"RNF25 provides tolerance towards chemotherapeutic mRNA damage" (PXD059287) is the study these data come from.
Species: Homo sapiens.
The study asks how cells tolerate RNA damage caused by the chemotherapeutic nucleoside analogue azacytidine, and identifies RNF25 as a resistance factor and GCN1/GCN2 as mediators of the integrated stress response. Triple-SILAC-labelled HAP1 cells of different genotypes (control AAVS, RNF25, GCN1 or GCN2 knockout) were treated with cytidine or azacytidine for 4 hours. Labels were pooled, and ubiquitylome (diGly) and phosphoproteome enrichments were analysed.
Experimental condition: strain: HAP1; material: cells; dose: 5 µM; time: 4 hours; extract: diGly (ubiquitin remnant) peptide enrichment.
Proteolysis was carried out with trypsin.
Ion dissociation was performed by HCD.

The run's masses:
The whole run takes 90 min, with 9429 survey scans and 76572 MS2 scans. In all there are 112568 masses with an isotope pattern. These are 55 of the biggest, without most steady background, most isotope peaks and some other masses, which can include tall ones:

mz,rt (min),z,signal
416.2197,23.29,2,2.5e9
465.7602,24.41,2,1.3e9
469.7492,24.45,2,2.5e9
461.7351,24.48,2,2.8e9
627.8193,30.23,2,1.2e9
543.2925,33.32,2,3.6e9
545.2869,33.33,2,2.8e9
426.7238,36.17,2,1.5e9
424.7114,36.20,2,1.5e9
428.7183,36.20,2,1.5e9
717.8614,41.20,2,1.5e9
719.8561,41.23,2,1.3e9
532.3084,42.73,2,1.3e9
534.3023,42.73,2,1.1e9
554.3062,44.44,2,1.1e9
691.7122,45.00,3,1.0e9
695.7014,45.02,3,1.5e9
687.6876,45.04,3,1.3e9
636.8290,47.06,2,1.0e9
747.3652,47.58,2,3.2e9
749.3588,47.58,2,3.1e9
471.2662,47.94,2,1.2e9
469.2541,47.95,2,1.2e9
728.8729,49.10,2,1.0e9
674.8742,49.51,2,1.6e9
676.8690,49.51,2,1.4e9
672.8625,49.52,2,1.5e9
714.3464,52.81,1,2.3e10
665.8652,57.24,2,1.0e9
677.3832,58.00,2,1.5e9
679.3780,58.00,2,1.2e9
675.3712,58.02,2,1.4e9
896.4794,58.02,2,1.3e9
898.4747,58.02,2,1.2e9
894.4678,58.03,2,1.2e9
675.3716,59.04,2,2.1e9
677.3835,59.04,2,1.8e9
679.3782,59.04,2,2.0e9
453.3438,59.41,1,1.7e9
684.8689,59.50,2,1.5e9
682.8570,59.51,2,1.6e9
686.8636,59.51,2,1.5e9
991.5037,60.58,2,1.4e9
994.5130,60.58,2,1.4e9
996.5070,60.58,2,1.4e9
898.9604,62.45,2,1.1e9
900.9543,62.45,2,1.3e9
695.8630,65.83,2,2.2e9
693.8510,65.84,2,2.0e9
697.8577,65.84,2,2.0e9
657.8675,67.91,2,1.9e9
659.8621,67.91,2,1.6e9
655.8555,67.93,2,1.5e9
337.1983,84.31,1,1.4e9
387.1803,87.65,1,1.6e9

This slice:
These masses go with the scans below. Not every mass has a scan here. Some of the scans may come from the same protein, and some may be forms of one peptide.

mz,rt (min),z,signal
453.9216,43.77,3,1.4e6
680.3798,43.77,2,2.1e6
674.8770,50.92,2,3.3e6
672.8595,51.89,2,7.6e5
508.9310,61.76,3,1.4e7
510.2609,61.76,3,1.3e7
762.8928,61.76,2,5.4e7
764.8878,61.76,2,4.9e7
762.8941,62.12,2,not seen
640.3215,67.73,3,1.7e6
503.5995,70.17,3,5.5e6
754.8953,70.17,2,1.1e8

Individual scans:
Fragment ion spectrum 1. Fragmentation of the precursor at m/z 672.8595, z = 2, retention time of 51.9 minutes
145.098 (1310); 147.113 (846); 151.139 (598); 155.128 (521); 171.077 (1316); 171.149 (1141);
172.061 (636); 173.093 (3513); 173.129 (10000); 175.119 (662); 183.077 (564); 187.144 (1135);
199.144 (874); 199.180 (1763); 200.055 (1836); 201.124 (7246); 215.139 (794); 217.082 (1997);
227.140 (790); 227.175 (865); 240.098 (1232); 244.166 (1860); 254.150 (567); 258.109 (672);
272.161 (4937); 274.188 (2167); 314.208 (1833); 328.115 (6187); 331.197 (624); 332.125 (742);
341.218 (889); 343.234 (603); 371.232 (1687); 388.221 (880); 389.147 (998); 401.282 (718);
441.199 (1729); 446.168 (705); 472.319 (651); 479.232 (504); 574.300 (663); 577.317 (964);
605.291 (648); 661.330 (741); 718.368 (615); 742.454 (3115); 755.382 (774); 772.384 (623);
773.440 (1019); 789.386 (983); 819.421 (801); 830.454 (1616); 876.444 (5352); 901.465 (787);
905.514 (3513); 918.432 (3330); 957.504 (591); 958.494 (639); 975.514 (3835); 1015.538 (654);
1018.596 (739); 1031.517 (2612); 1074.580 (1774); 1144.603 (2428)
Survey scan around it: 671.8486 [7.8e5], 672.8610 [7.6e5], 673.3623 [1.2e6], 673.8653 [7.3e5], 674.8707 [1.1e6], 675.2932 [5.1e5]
Candidates, best first:
#1 TVIIEQSWGSPK (prob. 0.99)
Source protein: 60 kDa heat shock protein, mitochondrial (HSPD1, P10809)
Interpreted peaks: 147.113 [y1], 244.166 [y2], 331.197 [y3], 388.221 [y4], 574.300 [y5], 661.330 [y6], 789.386 [y7], 918.432 [y8], 1031.517 [y9], 1144.603 [y10], 201.124 [b2], 314.208 [b3], 957.504 [b8], 227.140 [y2-NH3], 173.129 [a2]

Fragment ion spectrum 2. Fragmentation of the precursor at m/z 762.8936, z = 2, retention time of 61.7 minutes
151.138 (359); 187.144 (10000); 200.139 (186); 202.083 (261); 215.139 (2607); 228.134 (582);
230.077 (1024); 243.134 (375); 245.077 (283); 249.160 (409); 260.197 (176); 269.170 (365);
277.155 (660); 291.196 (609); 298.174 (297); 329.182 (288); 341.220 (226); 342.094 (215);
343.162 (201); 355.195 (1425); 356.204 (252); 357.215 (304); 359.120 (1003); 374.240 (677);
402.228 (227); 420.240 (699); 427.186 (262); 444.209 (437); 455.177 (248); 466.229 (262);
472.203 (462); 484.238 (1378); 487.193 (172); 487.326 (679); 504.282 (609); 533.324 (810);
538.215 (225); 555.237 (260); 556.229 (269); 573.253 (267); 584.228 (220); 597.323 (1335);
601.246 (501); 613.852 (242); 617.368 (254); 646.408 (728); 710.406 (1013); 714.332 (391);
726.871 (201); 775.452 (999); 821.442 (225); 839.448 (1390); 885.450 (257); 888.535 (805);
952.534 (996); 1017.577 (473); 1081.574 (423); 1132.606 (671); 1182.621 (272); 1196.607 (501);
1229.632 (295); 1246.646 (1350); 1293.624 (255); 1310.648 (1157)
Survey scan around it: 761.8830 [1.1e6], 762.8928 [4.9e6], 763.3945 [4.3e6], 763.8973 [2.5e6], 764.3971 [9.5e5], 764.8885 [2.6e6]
Candidates, best first:
#1 TLNDELEIIEGM[+15.9949]K[+4.0251] (prob. 0.99)
Source protein: 60 kDa heat shock protein, mitochondrial (HSPD1, P10809)
Interpreted peaks: 151.138 [y1], 298.174 [y2], 355.195 [y3], 484.238 [y4], 597.323 [y5], 710.406 [y6], 839.448 [y7], 952.534 [y8], 1081.574 [y9], 1196.607 [y10], 1310.648 [y11], 215.139 [b2], 329.182 [b3], 444.209 [b4], 573.253 [b5], 291.196 [y3-CH4SO], 420.240 [y4-CH4SO], 466.229 [y4-H2O], 533.324 [y5-CH4SO], 646.408 [y6-CH4SO], 775.452 [y7-CH4SO], 821.442 [y7-H2O], 888.535 [y8-CH4SO], 1017.577 [y9-CH4SO], 1132.606 [y10-CH4SO], 1246.646 [y11-CH4SO], 1293.624 [y11-NH3], 427.186 [b4-NH3], 555.237 [b5-H2O], 556.229 [b5-NH3], 187.144 [a2], 200.139 [LN-CO internal], 202.083 [ND-CO internal], 228.134 [LN internal], 230.077 [ND internal], 243.134 [EL internal], 245.077 [DE internal], 343.162 [LND internal], 359.120 [NDE internal], 472.203 [LNDE internal]

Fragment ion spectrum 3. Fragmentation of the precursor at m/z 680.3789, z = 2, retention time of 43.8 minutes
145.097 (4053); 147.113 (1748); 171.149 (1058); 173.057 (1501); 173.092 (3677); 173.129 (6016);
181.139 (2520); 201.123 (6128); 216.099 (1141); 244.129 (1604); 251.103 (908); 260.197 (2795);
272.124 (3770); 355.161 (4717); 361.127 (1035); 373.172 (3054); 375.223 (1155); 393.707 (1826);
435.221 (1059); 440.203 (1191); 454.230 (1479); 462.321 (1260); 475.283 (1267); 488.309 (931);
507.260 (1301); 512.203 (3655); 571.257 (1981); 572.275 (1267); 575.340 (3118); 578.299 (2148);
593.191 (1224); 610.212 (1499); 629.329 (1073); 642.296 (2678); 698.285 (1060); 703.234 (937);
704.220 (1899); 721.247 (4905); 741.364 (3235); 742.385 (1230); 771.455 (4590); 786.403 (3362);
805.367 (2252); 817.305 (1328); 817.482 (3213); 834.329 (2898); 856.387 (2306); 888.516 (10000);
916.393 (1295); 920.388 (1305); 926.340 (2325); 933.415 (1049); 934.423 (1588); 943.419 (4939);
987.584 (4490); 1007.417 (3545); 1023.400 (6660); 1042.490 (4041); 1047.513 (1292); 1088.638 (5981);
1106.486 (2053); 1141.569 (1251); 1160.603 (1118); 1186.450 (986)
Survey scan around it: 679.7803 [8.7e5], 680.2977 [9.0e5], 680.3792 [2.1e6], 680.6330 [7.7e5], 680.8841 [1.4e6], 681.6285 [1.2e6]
Candidates, best first:
#1 DGVTVAK[+114.0429]SIDLK (prob. 0.99)
Source protein: 60 kDa heat shock protein, mitochondrial (HSPD1, P10809)
Interpreted peaks: 147.113 [y1], 260.197 [y2], 375.223 [y3], 488.309 [y4], 575.340 [y5], 817.482 [y6], 888.516 [y7], 987.584 [y8], 1088.638 [y9], 173.057 [b2], 272.124 [b3], 373.172 [b4], 355.161 [b4-H2O], 454.230 [b5-H2O], 244.129 [a3]

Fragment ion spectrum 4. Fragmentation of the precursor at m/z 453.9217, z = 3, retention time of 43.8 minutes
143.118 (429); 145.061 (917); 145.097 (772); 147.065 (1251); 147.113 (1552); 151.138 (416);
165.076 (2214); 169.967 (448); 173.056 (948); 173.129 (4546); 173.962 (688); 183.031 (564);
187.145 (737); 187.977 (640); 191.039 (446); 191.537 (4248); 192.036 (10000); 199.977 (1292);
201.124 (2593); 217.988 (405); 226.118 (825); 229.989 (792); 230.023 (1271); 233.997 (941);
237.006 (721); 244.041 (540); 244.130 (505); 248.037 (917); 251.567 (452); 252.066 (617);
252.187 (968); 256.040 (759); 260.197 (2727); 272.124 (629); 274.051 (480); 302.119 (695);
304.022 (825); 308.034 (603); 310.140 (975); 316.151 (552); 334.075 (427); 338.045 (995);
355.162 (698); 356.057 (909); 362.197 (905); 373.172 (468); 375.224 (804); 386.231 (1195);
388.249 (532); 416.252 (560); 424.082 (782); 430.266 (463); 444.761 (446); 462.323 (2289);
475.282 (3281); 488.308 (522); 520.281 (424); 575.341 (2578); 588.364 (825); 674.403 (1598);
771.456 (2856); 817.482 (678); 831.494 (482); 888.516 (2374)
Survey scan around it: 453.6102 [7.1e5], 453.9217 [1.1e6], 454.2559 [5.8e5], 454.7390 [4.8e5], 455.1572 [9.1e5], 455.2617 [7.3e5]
The same neutral mass as scan 3, in a different charge state and at about the same time. Shared peaks include that scan's b4, y1, y2, y3, y4, y5, y6 and y7.
Candidates, best first:
#1 DGVTVAK[+114.0429]SIDLK (prob. 0.99)
Source protein: 60 kDa heat shock protein, mitochondrial (HSPD1, P10809)
Interpreted peaks: 147.113 [y1], 260.197 [y2], 375.224 [y3], 488.308 [y4], 575.341 [y5], 817.482 [y6], 888.516 [y7], 444.761 [y7 2+], 173.056 [b2], 272.124 [b3], 373.172 [b4], 355.162 [b4-H2O], 145.061 [a2], 244.130 [a3], 316.151 [SID internal]

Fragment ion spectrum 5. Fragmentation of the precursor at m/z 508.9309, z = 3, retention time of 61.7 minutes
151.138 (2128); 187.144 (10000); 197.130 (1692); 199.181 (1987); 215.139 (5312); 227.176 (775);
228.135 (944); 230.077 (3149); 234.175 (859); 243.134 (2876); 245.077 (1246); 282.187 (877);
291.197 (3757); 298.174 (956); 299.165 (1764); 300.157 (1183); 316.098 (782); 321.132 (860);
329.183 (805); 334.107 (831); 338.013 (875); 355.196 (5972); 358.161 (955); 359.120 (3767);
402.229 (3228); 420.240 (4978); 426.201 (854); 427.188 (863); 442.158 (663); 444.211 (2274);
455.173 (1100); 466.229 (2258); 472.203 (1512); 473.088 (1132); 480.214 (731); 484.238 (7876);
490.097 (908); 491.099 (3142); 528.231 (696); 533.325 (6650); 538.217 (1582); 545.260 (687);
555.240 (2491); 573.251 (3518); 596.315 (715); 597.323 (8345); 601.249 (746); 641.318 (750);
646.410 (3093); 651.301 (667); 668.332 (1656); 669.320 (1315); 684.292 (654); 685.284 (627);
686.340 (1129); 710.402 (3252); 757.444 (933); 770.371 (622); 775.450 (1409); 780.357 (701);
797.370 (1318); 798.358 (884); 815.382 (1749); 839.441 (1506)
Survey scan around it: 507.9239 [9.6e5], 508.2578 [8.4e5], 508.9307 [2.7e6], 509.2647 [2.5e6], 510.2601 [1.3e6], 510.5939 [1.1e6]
The same neutral mass as scan 2, in a different charge state and at about the same time. The peaks in common include scan 2's b5, y1, y2, y3, y4, y5, y6 and y7.
Candidates, best first:
#1 TLNDELEIIEGM[+15.9949]K[+4.0251] (prob. 0.99)
Source protein: 60 kDa heat shock protein, mitochondrial (HSPD1, P10809)
Interpreted peaks: 151.138 [y1], 298.174 [y2], 355.196 [y3], 484.238 [y4], 597.323 [y5], 299.165 [y5 2+], 710.402 [y6], 839.441 [y7], 215.139 [b2], 329.183 [b3], 444.211 [b4], 573.251 [b5], 686.340 [b6], 815.382 [b7], 234.175 [y2-CH4SO], 291.197 [y3-CH4SO], 420.240 [y4-CH4SO], 466.229 [y4-H2O], 533.325 [y5-CH4SO], 646.410 [y6-CH4SO], 775.450 [y7-CH4SO], 197.130 [b2-H2O], 426.201 [b4-H2O], 427.188 [b4-NH3], 555.240 [b5-H2O], 668.332 [b6-H2O], 669.320 [b6-NH3], 797.370 [b7-H2O], 798.358 [b7-NH3], 187.144 [a2], 545.260 [a5], 199.181 [II-CO internal], 227.176 [II internal], 228.135 [LN internal], 230.077 [ND internal], 243.134 [EL internal], 245.077 [DE internal], 300.157 [IEG internal], 316.098 [EGM[+15.9949]-H2O internal], 334.107 [EGM[+15.9949] internal], 358.161 [DEL internal], 359.120 [NDE internal], 472.203 [LNDE internal]

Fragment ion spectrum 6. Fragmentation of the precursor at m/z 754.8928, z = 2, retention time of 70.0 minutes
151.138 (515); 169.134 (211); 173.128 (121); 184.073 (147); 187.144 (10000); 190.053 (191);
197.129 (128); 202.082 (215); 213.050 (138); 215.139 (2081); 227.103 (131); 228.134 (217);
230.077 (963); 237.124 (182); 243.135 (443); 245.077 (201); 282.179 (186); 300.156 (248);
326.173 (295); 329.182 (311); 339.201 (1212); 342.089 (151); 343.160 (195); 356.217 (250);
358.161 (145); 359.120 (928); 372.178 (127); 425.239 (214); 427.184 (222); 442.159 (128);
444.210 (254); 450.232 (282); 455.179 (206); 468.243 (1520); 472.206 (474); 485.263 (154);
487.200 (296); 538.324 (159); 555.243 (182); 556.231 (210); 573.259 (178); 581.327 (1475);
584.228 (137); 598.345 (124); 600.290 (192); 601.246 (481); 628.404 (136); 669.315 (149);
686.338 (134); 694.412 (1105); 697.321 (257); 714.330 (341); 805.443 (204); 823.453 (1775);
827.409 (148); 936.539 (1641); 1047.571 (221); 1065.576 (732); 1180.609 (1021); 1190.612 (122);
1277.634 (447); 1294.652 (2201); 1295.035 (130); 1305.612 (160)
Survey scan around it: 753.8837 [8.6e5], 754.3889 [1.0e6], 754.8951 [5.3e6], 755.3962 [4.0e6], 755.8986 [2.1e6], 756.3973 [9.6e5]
Against scan 5, the neutral mass is about 16.00 Da lighter. Recurring here: that scan's b2, b3, b4, b6 and y1. Shifted by that mass: scan 5's y2 to 282.179, y3 to 339.201, y4 to 468.243, y5 to 581.327, y6 to 694.412.
Candidates, best first:
#1 TLNDELEIIEGMK[+4.0251] (prob. 0.99)
Source protein: 60 kDa heat shock protein, mitochondrial (HSPD1, P10809)
Interpreted peaks: 151.138 [y1], 282.179 [y2], 339.201 [y3], 468.243 [y4], 581.327 [y5], 694.412 [y6], 823.453 [y7], 936.539 [y8], 1065.576 [y9], 1180.609 [y10], 1294.652 [y11], 215.139 [b2], 329.182 [b3], 444.210 [b4], 686.338 [b6], 450.232 [y4-H2O], 805.443 [y7-H2O], 1047.571 [y9-H2O], 1277.634 [y11-NH3], 197.129 [b2-H2O], 427.184 [b4-NH3], 555.243 [b5-H2O], 556.231 [b5-NH3], 669.315 [b6-NH3], 187.144 [a2], 202.082 [ND-CO internal], 228.134 [LN internal], 230.077 [ND internal], 243.135 [EL internal], 245.077 [DE internal], 300.156 [IEG internal], 343.160 [LND internal], 356.217 [LEI internal], 358.161 [DEL internal], 359.120 [NDE internal], 372.178 [ELE internal], 472.206 [LNDE internal], 485.263 [ELEI internal], 487.200 [DELE internal]

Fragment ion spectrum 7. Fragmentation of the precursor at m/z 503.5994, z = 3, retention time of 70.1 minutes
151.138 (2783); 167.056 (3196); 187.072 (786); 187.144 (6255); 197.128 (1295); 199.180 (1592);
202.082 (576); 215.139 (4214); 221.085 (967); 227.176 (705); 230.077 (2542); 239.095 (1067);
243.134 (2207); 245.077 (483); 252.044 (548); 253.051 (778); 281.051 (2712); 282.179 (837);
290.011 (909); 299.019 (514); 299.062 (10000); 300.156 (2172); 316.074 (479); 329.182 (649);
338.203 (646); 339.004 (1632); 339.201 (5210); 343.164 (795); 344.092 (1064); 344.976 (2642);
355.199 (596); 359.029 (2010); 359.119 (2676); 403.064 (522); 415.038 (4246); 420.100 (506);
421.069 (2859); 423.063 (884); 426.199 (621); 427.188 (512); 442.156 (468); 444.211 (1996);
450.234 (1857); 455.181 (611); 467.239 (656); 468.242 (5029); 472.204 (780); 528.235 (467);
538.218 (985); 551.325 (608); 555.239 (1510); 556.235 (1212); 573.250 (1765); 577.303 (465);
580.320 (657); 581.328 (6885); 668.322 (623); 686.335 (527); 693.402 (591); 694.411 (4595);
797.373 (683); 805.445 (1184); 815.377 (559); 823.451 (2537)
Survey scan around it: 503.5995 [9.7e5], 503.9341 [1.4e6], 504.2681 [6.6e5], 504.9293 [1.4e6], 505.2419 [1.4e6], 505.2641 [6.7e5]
The same neutral mass as scan 6, in a different charge state and at about the same time. Shared peaks include that scan's b6, y1, y2, y3, y4, y5, y6 and y7.
Candidates, best first:
#1 TLNDELEIIEGMK[+4.0251] (prob. 0.99)
Source protein: 60 kDa heat shock protein, mitochondrial (HSPD1, P10809)
Interpreted peaks: 151.138 [y1], 282.179 [y2], 339.201 [y3], 468.242 [y4], 581.328 [y5], 694.411 [y6], 823.451 [y7], 215.139 [b2], 329.182 [b3], 444.211 [b4], 573.250 [b5], 686.335 [b6], 815.377 [b7], 450.234 [y4-H2O], 805.445 [y7-H2O], 197.128 [b2-H2O], 426.199 [b4-H2O], 427.188 [b4-NH3], 555.239 [b5-H2O], 668.322 [b6-H2O], 797.373 [b7-H2O], 187.144 [a2], 187.072 [EG internal], 199.180 [II-CO internal], 202.082 [ND-CO internal], 227.176 [II internal], 230.077 [ND internal], 243.134 [EL internal], 245.077 [DE internal], 300.156 [IEG internal], 343.164 [LND internal], 359.119 [NDE internal], 472.204 [LNDE internal]

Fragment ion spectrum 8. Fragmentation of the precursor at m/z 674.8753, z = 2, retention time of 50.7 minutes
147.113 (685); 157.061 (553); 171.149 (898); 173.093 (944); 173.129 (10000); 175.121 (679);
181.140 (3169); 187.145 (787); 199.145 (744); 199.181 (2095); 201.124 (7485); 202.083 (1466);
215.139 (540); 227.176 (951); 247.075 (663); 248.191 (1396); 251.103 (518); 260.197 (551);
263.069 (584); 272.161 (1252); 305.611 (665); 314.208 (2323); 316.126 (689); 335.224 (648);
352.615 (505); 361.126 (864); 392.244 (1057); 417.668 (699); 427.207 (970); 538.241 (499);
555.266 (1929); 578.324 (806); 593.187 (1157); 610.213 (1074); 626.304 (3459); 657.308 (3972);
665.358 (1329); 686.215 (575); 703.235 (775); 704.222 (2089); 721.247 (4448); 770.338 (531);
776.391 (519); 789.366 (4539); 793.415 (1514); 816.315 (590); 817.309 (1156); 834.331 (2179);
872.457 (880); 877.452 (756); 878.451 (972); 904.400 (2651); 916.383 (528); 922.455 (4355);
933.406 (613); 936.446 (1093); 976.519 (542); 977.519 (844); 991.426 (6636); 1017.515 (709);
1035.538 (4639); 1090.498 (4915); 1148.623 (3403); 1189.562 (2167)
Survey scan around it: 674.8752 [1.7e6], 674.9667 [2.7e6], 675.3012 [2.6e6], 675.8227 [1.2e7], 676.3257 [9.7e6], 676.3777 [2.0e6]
Compared with scan 1, this peptide measures about 4.03 Da heavier. Shared peaks include that scan's b2 and b3. Moved by the same mass: scan 1's y2 to 248.191, y3 to 335.224, y4 to 392.244, y5 to 578.324, y6 to 665.358.
Candidates, best first:
#1 TVIIEQSWGSPK[+4.0251] (prob. 0.99)
Source protein: 60 kDa heat shock protein, mitochondrial (HSPD1, P10809)
Interpreted peaks: 248.191 [y2], 335.224 [y3], 392.244 [y4], 578.324 [y5], 665.358 [y6], 793.415 [y7], 922.455 [y8], 1035.538 [y9], 1148.623 [y10], 201.124 [b2], 314.208 [b3], 776.391 [y7-NH3], 173.129 [a2]

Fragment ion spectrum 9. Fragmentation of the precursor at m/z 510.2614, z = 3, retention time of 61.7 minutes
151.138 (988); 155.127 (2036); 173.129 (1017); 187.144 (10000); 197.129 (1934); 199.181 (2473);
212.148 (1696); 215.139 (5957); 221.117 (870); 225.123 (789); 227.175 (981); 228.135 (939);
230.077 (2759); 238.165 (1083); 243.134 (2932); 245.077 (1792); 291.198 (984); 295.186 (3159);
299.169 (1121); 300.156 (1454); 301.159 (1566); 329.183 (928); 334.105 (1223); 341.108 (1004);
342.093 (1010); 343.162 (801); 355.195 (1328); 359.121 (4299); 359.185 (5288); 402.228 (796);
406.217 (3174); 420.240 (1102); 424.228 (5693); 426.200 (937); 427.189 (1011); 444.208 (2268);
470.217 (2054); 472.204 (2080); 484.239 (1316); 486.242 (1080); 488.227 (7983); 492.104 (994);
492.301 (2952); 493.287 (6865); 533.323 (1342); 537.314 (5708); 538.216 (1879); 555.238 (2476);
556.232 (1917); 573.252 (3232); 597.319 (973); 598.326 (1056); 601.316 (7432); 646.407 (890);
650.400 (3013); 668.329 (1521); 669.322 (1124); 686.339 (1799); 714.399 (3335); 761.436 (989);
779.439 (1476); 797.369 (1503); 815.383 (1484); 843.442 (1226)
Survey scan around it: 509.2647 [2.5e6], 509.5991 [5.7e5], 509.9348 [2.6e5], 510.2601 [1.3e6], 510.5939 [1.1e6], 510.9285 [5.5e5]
Compared with scan 2, this peptide measures about 3.99 Da heavier. Recurring here: scan 2's b2, b3, b4 and b5. Moved by the same mass: scan 2's y1 to 155.127, y3 to 359.185, y4 to 488.227, y5 to 601.316, y6 to 714.399.
Candidates, best first:
#1 TLNDELEIIEGM[+15.9949]K[+8.0142] (prob. 0.99)
Source protein: 60 kDa heat shock protein, mitochondrial (HSPD1, P10809)
Interpreted peaks: 155.127 [y1], 359.185 [y3], 488.227 [y4], 601.316 [y5], 301.159 [y5 2+], 714.399 [y6], 843.442 [y7], 215.139 [b2], 329.183 [b3], 444.208 [b4], 573.252 [b5], 686.339 [b6], 815.383 [b7], 238.165 [y2-CH4SO], 295.186 [y3-CH4SO], 424.228 [y4-CH4SO], 470.217 [y4-H2O], 537.314 [y5-CH4SO], 650.400 [y6-CH4SO], 779.439 [y7-CH4SO], 197.129 [b2-H2O], 426.200 [b4-H2O], 555.238 [b5-H2O], 668.329 [b6-H2O], 797.369 [b7-H2O], 187.144 [a2], 199.181 [II-CO internal], 225.123 [EL-H2O internal], 227.175 [II internal], 228.135 [LN internal], 230.077 [ND internal], 243.134 [EL internal], 245.077 [DE internal], 300.156 [IEG internal], 334.105 [EGM[+15.9949] internal], 341.108 [NDE-H2O internal], 343.162 [LND internal], 359.121 [NDE internal], 472.204 [LNDE internal]

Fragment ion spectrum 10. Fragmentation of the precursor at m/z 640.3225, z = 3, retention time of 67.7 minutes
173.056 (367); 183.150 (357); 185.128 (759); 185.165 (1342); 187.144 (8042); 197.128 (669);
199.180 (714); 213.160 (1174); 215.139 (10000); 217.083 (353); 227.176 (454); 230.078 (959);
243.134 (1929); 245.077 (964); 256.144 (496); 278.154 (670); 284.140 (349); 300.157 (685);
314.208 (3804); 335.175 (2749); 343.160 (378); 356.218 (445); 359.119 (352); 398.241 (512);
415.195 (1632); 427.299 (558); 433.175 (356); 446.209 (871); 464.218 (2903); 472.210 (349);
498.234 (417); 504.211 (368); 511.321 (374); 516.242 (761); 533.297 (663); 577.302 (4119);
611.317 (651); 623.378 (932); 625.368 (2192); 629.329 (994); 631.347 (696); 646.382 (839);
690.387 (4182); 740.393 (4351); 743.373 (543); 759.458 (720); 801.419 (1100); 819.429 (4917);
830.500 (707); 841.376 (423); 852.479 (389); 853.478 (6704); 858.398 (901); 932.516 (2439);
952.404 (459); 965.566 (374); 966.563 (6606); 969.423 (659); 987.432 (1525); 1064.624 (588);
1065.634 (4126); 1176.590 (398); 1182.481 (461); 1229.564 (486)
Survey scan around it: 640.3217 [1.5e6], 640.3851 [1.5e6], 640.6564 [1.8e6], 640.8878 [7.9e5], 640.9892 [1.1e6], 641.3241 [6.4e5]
Candidates, best first:
#1 DGK[+114.0429]TLNDELEIIEGMK (prob. 0.99)
Source protein: 60 kDa heat shock protein, mitochondrial (HSPD1, P10809)
Interpreted peaks: 278.154 [y2], 335.175 [y3], 464.218 [y4], 577.302 [y5], 690.387 [y6], 819.429 [y7], 932.516 [y8], 1176.590 [y10], 173.056 [b2], 415.195 [b3], 516.242 [b4], 629.329 [b5], 743.373 [b6], 858.398 [b7], 987.432 [b8], 1229.564 [b10], 446.209 [y4-H2O], 801.419 [y7-H2O], 498.234 [b4-H2O], 611.317 [b5-H2O], 841.376 [b7-NH3], 969.423 [b8-H2O], 300.157 [IEG internal], 343.160 [LND internal], 356.218 [LEI internal], 359.119 [NDE internal]

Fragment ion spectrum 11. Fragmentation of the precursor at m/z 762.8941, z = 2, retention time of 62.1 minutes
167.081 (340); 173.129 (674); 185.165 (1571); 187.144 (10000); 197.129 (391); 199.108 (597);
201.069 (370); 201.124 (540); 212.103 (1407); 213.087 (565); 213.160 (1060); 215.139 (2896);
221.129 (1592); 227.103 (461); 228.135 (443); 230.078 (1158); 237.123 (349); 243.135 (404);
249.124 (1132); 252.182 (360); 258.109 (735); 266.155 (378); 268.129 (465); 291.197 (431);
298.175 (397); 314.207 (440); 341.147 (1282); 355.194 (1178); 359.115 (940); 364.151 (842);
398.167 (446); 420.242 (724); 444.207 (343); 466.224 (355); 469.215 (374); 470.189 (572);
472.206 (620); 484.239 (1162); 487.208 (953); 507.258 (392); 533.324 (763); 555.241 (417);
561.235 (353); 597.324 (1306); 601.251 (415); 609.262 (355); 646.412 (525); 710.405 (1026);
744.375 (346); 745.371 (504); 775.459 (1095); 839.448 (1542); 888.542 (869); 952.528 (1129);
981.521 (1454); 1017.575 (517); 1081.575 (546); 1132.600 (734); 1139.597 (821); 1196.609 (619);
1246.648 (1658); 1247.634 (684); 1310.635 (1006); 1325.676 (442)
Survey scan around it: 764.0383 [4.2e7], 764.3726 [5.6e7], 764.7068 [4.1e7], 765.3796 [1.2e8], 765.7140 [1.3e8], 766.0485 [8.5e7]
Same precursor as scan 2 and at about the same time. Shared peaks include scan 2's y4, y5, y6, y7, y8, y9, y10 and y11.
Candidates, best first:
#1 TLNDELEIIEGM[+15.9949]K[+4.0251] (prob. 0.99)
Source protein: 60 kDa heat shock protein, mitochondrial (HSPD1, P10809)
Interpreted peaks: 298.175 [y2], 355.194 [y3], 484.239 [y4], 597.324 [y5], 710.405 [y6], 839.448 [y7], 952.528 [y8], 1081.575 [y9], 1196.609 [y10], 1310.635 [y11], 215.139 [b2], 444.207 [b4], 291.197 [y3-CH4SO], 420.242 [y4-CH4SO], 466.224 [y4-H2O], 533.324 [y5-CH4SO], 1017.575 [y9-CH4SO], 1132.600 [y10-CH4SO], 1246.648 [y11-CH4SO], 197.129 [b2-H2O], 555.241 [b5-H2O], 187.144 [a2], 228.135 [LN internal], 230.078 [ND internal], 243.135 [EL internal], 472.206 [LNDE internal]

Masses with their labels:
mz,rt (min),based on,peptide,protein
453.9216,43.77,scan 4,DGVTVAK[+114.0429]SIDLK,HSPD1
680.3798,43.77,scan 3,DGVTVAK[+114.0429]SIDLK,HSPD1
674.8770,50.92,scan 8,TVIIEQSWGSPK[+4.0251],HSPD1
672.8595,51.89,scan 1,TVIIEQSWGSPK,HSPD1
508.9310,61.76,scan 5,TLNDELEIIEGM[+15.9949]K[+4.0251],HSPD1
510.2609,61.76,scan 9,TLNDELEIIEGM[+15.9949]K[+8.0142],HSPD1
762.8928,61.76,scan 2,TLNDELEIIEGM[+15.9949]K[+4.0251],HSPD1
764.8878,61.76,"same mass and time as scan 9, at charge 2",TLNDELEIIEGM[+15.9949]K[+8.0142],HSPD1
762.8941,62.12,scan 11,TLNDELEIIEGM[+15.9949]K[+4.0251],HSPD1
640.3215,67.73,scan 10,DGK[+114.0429]TLNDELEIIEGMK,HSPD1
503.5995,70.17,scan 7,TLNDELEIIEGMK[+4.0251],HSPD1
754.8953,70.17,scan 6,TLNDELEIIEGMK[+4.0251],HSPD1

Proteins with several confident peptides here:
- Scans 1, 2, 3, 4, 5, 6, 7, 8, 9, 10 and 11: 4 peptides of 60 kDa heat shock protein, mitochondrial (HSPD1, P10809). These scans cover residues 61-72, 76-87 and 203-218 of its 573 residues.